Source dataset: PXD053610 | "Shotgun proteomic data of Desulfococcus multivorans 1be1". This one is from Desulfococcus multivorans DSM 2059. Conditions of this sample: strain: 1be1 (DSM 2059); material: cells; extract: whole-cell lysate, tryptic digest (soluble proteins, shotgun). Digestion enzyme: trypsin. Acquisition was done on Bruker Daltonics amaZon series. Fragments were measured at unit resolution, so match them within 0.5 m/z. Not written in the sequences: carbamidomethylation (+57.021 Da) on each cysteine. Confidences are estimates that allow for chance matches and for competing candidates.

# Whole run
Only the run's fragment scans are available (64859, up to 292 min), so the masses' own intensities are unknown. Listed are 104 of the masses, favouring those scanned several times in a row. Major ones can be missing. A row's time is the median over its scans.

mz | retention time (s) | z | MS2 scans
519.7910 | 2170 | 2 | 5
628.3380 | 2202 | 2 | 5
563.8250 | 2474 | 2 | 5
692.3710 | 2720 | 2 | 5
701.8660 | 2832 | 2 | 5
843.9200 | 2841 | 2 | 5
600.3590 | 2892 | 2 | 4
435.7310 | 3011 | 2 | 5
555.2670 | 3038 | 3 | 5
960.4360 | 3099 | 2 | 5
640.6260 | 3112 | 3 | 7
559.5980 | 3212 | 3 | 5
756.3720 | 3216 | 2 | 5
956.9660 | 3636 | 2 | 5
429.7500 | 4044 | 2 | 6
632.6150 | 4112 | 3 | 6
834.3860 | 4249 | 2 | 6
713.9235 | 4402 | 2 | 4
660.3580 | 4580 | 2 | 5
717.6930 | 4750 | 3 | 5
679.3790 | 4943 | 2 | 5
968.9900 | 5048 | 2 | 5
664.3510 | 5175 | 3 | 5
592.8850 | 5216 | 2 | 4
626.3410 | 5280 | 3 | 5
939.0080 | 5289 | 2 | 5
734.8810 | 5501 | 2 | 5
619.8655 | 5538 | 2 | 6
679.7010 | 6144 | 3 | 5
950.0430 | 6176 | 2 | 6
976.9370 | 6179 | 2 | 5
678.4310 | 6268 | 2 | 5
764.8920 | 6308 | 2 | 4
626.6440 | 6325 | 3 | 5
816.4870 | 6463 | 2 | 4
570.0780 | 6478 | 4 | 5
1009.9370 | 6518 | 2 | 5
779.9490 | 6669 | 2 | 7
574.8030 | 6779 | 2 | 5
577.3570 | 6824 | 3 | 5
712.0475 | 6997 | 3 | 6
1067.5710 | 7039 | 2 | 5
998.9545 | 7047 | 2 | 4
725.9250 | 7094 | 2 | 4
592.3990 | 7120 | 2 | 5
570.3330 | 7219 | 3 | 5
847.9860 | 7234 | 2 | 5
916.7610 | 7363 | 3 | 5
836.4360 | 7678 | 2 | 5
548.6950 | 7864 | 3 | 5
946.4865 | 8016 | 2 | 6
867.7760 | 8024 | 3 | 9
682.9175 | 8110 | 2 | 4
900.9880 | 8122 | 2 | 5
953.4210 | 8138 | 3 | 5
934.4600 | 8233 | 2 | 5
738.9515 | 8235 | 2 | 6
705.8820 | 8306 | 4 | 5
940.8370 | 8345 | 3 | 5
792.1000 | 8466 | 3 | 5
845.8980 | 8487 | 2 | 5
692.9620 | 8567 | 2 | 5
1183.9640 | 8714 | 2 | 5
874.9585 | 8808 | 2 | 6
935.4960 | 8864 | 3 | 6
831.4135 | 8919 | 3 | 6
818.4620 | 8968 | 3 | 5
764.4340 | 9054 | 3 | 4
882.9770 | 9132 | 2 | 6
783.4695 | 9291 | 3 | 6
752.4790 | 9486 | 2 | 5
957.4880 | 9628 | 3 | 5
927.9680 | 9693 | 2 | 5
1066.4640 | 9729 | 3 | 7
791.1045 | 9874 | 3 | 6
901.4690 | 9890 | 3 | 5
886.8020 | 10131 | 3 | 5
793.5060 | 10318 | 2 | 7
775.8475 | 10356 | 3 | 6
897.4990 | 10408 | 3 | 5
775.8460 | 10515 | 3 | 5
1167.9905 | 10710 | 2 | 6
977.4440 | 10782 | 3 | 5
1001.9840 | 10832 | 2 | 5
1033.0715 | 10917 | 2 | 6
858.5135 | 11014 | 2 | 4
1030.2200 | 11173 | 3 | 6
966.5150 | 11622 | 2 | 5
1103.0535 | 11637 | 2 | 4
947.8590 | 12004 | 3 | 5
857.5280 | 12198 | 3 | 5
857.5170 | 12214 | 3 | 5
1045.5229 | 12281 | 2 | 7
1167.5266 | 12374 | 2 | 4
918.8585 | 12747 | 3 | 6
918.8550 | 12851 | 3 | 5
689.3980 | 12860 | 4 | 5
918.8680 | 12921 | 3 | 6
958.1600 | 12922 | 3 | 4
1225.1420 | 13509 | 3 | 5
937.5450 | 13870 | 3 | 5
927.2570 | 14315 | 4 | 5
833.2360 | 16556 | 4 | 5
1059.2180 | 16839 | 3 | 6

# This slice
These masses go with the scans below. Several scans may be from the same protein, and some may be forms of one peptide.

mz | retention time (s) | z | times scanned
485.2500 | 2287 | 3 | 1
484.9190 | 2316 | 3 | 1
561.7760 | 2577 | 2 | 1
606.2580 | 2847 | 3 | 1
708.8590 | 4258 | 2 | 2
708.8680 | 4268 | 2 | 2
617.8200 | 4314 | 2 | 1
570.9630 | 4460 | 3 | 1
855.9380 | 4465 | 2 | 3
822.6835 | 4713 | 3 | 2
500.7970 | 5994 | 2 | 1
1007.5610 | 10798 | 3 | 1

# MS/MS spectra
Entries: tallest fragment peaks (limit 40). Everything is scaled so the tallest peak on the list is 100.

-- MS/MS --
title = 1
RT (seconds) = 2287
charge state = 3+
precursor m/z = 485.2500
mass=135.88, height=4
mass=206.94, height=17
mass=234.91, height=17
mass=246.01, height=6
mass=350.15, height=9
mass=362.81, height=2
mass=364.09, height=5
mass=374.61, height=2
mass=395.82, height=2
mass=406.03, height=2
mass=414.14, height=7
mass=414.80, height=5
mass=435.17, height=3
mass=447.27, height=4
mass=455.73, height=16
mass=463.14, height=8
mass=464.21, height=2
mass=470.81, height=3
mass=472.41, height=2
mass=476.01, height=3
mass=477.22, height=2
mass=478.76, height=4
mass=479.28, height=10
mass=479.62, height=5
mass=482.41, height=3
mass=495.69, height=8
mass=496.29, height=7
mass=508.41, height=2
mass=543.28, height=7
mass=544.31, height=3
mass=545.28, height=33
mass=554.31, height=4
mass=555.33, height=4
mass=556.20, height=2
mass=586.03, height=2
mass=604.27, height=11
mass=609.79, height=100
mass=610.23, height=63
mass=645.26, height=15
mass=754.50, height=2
Likeliest peptide: YAEVYQRPAEAR via the M+1 peak
How sure: very high, 99%
Source protein: sulfate adenylyltransferase (dsmv_0589, S7UPF0)
Fragment annotation:
y2 +AR: 246.01
y5 +PAE: 543.28
y6++ +R: 350.15
y7++ +Q: 414.14
y9++ +VY: 545.28
y10++ +E: 609.79
y11++ +A: 645.26
b2 +YA: 234.91
b3 +E: 364.09
b4 +V: 463.14
b7++ +YQR: 455.73
b10++ +PAE: 604.27
a2: 206.94
a4: 435.17
precursor-H2O+++: 479.28
b4 13C: 464.21
y5 13C: 544.31

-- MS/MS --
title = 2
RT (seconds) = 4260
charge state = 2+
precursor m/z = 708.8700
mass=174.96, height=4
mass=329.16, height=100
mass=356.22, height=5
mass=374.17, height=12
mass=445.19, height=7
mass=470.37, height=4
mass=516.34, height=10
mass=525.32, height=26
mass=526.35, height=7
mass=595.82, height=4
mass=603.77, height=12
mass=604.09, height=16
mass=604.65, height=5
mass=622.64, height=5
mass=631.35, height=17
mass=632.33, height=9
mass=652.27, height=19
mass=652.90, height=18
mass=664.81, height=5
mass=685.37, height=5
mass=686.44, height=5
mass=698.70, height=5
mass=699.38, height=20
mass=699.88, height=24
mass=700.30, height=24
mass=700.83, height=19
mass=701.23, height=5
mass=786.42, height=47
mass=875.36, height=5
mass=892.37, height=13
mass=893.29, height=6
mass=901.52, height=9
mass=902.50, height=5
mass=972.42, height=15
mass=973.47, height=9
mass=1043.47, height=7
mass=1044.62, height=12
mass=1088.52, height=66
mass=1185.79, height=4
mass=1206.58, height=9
Likeliest peptide: IPYAADTCPVPGR
How sure: very high, 99%
Source protein: sulfate adenylyltransferase (dsmv_0589, S7UPF0)
Fragment annotation:
y3 +PGR: 329.16
y5 +PV: 525.32
y6 +C: 685.37
y7 +T: 786.42
y8 +D: 901.52
y9 +A: 972.42
y10 +A: 1043.47
y11 +Y: 1206.58
y11++: 604.09
y12++ +P: 652.27
b3 +IPY: 374.17
b4 +A: 445.19
b5 +A: 516.34
b6 +D: 631.35
b8 +TC: 892.37
b10 +PV: 1088.52
b3-H2O: 356.22
b8-NH3: 875.36
precursor-H2O++: 699.88
y5 13C: 526.35
b8 13C: 893.29
y8 13C: 902.50
y9 13C: 973.47

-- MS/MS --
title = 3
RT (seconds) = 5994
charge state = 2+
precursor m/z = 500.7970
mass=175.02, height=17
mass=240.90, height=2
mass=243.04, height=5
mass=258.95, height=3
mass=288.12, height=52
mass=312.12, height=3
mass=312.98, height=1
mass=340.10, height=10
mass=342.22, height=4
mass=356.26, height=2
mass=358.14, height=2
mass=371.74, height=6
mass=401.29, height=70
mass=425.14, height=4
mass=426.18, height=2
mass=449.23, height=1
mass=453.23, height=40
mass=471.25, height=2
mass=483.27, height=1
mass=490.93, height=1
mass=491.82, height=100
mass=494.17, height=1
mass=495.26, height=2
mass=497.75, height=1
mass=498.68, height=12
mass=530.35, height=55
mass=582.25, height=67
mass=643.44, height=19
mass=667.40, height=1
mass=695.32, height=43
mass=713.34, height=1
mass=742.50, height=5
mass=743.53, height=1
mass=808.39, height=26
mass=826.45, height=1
Likeliest peptide: EEVLEILR
How sure: high, 95%
Source protein: sulfate adenylyltransferase (dsmv_0589, S7UPF0)
Fragment annotation:
y1 +R: 175.02
y2 +L: 288.12
y3 +I: 401.29
y4 +E: 530.35
y5 +L: 643.44
y6 +V: 742.50
y6++: 371.74
b2 +EE: 258.95
b3 +V: 358.14
b4 +L: 471.25
b6 +EI: 713.34
b7 +L: 826.45
b3-H2O: 340.10
b4-H2O: 453.23
b5-H2O: 582.25
b6-H2O: 695.32
b7-H2O: 808.39
precursor-H2O++: 491.82
y6 13C: 743.53

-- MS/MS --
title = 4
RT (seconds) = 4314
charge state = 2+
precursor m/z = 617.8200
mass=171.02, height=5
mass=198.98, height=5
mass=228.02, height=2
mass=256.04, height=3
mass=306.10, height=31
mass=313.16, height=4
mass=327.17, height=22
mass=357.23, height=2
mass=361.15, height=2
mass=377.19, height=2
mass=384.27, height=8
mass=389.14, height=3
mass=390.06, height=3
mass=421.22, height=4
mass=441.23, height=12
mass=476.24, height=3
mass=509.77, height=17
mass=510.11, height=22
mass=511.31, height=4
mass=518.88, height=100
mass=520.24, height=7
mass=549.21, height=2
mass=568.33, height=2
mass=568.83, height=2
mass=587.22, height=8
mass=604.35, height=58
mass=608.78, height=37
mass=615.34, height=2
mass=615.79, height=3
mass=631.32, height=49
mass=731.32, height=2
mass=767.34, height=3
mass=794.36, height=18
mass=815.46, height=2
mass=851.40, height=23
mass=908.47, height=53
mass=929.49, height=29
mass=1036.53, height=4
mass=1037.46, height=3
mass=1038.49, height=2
Likeliest peptide: VVQGGYPLDMR
How sure: very high, 99%
Source protein: sulfate adenylyltransferase (dsmv_0589, S7UPF0)
Fragment annotation:
y2 +MR: 306.10
y3 +D: 421.22
y5 +PL: 631.32
y6 +Y: 794.36
y7 +G: 851.40
y8 +G: 908.47
y9 +Q: 1036.53
y9++: 518.88
y10++ +V: 568.33
b3 +VVQ: 327.17
b4 +G: 384.27
b5 +G: 441.23
b6 +Y: 604.35
b9 +PLD: 929.49
y9-H2O++: 509.77
b6-NH3: 587.22
a2: 171.02
precursor-H2O++: 608.78
y9 13C: 1037.46

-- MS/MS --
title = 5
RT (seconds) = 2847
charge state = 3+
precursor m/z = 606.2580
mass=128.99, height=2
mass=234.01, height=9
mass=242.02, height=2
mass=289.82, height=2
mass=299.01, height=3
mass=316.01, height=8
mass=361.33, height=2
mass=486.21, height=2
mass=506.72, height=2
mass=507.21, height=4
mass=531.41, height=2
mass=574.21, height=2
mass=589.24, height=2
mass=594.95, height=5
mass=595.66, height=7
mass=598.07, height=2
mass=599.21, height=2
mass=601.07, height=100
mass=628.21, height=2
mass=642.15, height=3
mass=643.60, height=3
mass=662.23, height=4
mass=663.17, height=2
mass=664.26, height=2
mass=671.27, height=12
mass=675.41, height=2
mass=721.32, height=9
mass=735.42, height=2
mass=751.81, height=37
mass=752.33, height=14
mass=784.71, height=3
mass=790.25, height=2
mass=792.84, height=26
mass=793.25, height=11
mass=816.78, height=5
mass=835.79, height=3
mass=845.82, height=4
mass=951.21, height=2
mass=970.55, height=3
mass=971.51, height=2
Likeliest peptide: WECETVYKGEGEDSK
How sure: very high, 99%
Source protein: sulfate adenylyltransferase (dsmv_0589, S7UPF0)
Fragment annotation:
y2 +SK: 234.01
y7: 721.32
y12++: 671.27
y13++ +C: 751.81
b2 +WE: 316.01
b14++: 835.79
y1-H2O: 128.99
precursor-NH3+++: 601.07

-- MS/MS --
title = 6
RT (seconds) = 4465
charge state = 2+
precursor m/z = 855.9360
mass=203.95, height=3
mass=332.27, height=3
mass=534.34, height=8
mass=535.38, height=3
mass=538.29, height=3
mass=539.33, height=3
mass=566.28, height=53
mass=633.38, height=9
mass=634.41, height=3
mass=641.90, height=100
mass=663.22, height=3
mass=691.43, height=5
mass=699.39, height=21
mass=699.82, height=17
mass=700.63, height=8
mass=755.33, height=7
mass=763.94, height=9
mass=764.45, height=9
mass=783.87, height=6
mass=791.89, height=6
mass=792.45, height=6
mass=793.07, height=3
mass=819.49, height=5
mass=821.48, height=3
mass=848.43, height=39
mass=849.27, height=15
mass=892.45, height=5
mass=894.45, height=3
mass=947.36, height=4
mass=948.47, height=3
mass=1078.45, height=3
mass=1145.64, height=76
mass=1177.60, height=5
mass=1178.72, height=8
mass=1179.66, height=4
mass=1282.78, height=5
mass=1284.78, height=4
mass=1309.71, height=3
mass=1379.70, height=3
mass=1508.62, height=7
Likeliest peptide: ALEDHPGVQMVMAQGK
How sure: very high, 99%
Source protein: sulfate adenylyltransferase (dsmv_0589, S7UPF0)
Fragment annotation:
y3 +QGK: 332.27
y5 +MA: 534.34
y6 +V: 633.38
y7 +M: 764.45
y8 +Q: 892.45
y11 +PGV: 1145.64
y12 +H: 1282.78
y12++: 641.90
y13++ +D: 699.39
y14++ +E: 763.94
b5: 566.28
b6 +P: 663.22
b8 +GV: 819.49
b9 +Q: 947.36
b10 +M: 1078.45
b11 +V: 1177.60
a5: 538.29
y5 13C: 535.38
y6 13C: 634.41

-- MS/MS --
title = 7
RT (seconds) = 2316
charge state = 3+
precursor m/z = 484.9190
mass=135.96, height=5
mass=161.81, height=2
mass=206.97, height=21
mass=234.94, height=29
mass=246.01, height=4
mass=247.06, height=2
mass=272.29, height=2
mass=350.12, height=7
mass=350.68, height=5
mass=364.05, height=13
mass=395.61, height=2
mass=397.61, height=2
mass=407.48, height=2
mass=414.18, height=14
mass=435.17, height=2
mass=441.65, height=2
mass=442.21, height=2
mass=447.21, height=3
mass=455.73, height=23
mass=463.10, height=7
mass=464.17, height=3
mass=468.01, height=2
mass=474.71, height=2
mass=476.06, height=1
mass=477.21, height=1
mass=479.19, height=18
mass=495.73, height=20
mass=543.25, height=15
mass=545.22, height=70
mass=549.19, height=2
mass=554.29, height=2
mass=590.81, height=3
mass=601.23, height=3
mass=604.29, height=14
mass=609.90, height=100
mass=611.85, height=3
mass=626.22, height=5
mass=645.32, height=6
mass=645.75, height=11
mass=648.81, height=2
Likeliest peptide: YAEVYQRPAEAR
How sure: very high, 99%
Source protein: sulfate adenylyltransferase (dsmv_0589, S7UPF0)
Fragment annotation:
y2 +AR: 246.01
y5 +PAE: 543.25
y6++ +R: 350.12
y7++ +Q: 414.18
y9++ +VY: 545.22
y10++ +E: 609.90
y11++ +A: 645.75
b2 +YA: 234.94
b3 +E: 364.05
b4 +V: 463.10
b5 +Y: 626.22
b7++ +QR: 455.73
b10++ +PAE: 604.29
a2: 206.97
a4: 435.17
precursor-H2O+++: 479.19
b4 13C: 464.17

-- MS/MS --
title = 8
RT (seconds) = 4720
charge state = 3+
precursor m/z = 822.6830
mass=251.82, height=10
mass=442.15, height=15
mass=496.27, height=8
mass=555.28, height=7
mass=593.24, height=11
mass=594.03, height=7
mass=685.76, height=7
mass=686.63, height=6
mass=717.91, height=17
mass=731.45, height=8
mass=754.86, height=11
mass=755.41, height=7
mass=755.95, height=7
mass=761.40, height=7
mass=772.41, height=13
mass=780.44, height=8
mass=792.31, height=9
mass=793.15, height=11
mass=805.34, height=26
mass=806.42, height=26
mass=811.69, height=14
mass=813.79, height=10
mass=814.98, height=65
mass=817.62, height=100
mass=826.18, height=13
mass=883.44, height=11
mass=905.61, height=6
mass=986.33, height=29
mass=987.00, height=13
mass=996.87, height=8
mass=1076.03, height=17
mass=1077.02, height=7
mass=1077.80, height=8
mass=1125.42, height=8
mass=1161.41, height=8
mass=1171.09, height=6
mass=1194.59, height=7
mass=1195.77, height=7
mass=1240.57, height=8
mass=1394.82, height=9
Likeliest peptide: WECETVYKGEGEDSKGDFMAK
How sure: high, 90%
Source protein: sulfate adenylyltransferase (dsmv_0589, S7UPF0)
Fragment annotation:
y4: 496.27
y8: 883.44
y8++: 442.15
y13++: 685.76
y19++: 1076.03
y19+++: 717.91
b6: 805.34
b13++: 792.31
b17++: 986.33
y10-H2O++: 555.28
y18-H2O++: 987.00
y5-H2O or y11++: 593.24

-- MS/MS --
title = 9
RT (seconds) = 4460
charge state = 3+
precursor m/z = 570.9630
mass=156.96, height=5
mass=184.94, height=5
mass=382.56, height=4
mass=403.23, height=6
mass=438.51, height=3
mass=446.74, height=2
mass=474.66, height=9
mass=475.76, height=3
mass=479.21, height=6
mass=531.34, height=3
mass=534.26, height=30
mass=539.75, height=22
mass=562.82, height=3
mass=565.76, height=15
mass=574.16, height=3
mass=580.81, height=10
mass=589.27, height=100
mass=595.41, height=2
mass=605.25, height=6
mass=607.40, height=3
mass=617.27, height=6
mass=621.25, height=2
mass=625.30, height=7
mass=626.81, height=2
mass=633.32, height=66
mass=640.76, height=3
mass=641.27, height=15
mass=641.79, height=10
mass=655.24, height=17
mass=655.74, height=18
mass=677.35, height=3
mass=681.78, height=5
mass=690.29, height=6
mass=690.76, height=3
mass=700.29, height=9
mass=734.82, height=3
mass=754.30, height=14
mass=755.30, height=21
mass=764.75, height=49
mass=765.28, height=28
The same neutral mass as scan 6, at another charge and at about the same time. Recurring here: that scan's y5, y6 and y12++.
Likeliest peptide: ALEDHPGVQMVMAQGK
How sure: very high, 99%
Source protein: sulfate adenylyltransferase (dsmv_0589, S7UPF0)
Fragment annotation:
y4: 403.23
y5 +M: 534.26
y6 +V: 633.32
y8++ +QM: 446.74
y12++: 641.79
b9++: 474.66
b10++ +M: 539.75
b11++ +V: 589.27
b12++ +M: 655.24
b14++ +AQ: 754.30
y14-NH3++ or y14-H2O++: 755.30

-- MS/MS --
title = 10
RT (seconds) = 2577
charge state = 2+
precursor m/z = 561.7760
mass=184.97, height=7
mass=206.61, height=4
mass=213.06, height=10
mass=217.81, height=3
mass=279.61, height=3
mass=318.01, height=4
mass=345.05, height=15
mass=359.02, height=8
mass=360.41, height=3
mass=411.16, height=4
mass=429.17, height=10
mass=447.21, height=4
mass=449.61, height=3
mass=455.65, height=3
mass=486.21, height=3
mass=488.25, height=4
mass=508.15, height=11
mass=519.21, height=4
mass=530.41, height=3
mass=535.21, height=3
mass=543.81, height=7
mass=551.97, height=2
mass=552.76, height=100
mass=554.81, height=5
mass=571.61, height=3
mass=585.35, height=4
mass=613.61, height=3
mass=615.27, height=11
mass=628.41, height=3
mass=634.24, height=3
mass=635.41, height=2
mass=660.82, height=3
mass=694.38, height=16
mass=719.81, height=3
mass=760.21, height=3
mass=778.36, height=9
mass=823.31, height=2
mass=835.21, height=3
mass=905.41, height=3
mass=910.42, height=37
Likeliest peptide: VLSEGEYPTK
How sure: very high, 99%
Source protein: sulfate adenylyltransferase (dsmv_0589, S7UPF0)
Fragment annotation:
y3 +PTK: 345.05
y4 +Y: 508.15
y6 +GE: 694.38
y7 +E: 823.31
y8 +S: 910.42
y8++: 455.65
b2 +VL: 213.06
b4 +SE: 429.17
b5 +G: 486.21
b6 +E: 615.27
b7 +Y: 778.36
b4-H2O: 411.16
b7-H2O: 760.21
precursor-H2O++: 552.76

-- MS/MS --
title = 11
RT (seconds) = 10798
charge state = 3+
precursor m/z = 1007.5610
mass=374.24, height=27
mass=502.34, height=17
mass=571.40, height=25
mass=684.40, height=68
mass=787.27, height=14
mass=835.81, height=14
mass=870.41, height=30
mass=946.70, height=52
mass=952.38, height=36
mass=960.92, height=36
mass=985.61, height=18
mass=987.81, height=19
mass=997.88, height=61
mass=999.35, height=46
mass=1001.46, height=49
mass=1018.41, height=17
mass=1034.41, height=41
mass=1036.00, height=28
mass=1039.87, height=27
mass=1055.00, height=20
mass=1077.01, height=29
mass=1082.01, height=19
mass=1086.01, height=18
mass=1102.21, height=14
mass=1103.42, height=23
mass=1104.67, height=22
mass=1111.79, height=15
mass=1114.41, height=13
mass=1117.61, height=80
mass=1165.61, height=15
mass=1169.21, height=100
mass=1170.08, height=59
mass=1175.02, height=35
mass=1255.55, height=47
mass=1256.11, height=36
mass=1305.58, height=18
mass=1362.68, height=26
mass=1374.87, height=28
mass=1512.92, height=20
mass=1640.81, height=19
Likeliest peptide: IAIDVCDGVYIHSLVGNLKPGDIPAEVR
How sure: high, 90%
Source protein: sulfate adenylyltransferase (dsmv_0589, S7UPF0)
Fragment annotation:
y5: 571.40
y6 +I: 684.40
y19++: 1039.87
y21++ +GV: 1117.61
y22++ +D: 1175.02
y23++ +C: 1255.55
y24+++ +V: 870.41
y25++ +D: 1362.68
b7: 787.27
b19++: 1034.41
b21++ +PG: 1111.79
b22++ +D: 1169.21
precursor-H2O+++: 1001.46

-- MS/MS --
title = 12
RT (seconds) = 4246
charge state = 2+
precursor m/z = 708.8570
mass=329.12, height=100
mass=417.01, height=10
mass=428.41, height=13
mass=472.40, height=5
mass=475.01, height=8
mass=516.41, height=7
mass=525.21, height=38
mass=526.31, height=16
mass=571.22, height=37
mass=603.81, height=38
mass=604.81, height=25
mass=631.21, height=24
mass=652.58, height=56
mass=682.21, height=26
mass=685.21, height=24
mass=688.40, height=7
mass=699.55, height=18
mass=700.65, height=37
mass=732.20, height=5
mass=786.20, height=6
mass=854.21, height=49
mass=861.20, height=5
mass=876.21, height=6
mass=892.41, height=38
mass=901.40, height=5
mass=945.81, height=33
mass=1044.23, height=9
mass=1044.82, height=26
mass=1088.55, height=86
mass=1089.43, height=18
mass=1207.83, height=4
Same precursor as scan 2 and at about the same time. The peaks in common include scan 2's b10, y3, y5, y6, y7, y8, y11++ and y12++.
Likeliest peptide: IPYAADTCPVPGR
How sure: very high, 99%
Source protein: sulfate adenylyltransferase (dsmv_0589, S7UPF0)
Fragment annotation:
y3 +PGR: 329.12
y4 +V: 428.41
y5 +P: 525.21
y6 +C: 685.21
y7 +T: 786.20
y8 +D: 901.40
y11++ +YAA: 603.81
y12++ +P: 652.58
b5: 516.41
b6 +D: 631.21
b7 +T: 732.20
b8 +C: 892.41
b10 +PV: 1088.55
precursor-H2O++: 699.55
precursor-NH3++: 700.65
y5 13C: 526.31
b10 13C: 1089.43

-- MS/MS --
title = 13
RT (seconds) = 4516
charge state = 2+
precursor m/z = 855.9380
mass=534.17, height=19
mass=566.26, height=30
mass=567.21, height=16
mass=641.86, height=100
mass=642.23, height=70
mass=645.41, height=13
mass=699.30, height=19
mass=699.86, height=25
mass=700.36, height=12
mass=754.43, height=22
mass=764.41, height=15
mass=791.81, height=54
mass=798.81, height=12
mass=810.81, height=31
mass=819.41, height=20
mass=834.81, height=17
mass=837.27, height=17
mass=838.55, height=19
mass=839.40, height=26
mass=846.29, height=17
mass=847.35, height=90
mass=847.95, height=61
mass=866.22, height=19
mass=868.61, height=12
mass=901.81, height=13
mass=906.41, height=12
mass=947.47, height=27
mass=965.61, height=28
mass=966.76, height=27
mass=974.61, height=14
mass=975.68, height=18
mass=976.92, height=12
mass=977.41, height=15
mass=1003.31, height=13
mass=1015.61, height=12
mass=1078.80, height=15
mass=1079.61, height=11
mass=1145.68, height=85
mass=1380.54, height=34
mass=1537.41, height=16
Same precursor as scan 6. Shared peaks include scan 6's b5, b8, b9, y5, y7, y11, y12++ and y13++.
Likeliest peptide: ALEDHPGVQMVMAQGK
How sure: very high, 99%
Source protein: sulfate adenylyltransferase (dsmv_0589, S7UPF0)
Fragment annotation:
y5: 534.17
y7 +MV: 764.41
y11: 1145.68
y12++ +H: 641.86
y13++ +D: 699.30
b5: 566.26
b8 +PGV: 819.41
b9 +Q: 947.47
b14++: 754.43
b6-H2O: 645.41
precursor-H2O++: 847.35

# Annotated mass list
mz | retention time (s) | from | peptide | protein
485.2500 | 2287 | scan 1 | YAEVYQRPAEAR via the M+1 peak | sulfate adenylyltransferase (S7UPF0)
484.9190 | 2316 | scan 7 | YAEVYQRPAEAR | sulfate adenylyltransferase (S7UPF0)
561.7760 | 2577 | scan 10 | VLSEGEYPTK | sulfate adenylyltransferase (S7UPF0)
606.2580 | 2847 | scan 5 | WECETVYKGEGEDSK | sulfate adenylyltransferase (S7UPF0)
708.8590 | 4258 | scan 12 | IPYAADTCPVPGR | sulfate adenylyltransferase (S7UPF0)
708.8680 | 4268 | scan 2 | IPYAADTCPVPGR | sulfate adenylyltransferase (S7UPF0)
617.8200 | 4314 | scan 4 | VVQGGYPLDMR | sulfate adenylyltransferase (S7UPF0)
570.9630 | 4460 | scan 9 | ALEDHPGVQMVMAQGK | sulfate adenylyltransferase (S7UPF0)
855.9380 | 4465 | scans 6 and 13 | ALEDHPGVQMVMAQGK | sulfate adenylyltransferase (S7UPF0)
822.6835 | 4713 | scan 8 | WECETVYKGEGEDSKGDFMAK | sulfate adenylyltransferase (S7UPF0)
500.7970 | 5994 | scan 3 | EEVLEILR | sulfate adenylyltransferase (S7UPF0)
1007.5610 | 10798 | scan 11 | IAIDVCDGVYIHSLVGNLKPGDIPAEVR | sulfate adenylyltransferase (S7UPF0)

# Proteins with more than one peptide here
- Scans 1, 2, 3, 4, 5, 6, 7, 8, 9, 10, 11, 12 and 13: 9 peptides of sulfate adenylyltransferase (dsmv_0589, S7UPF0). These scans cover residues 127-163, 172-193, 223-250, 267-277, 324-336 and 395-402 of its 423 residues.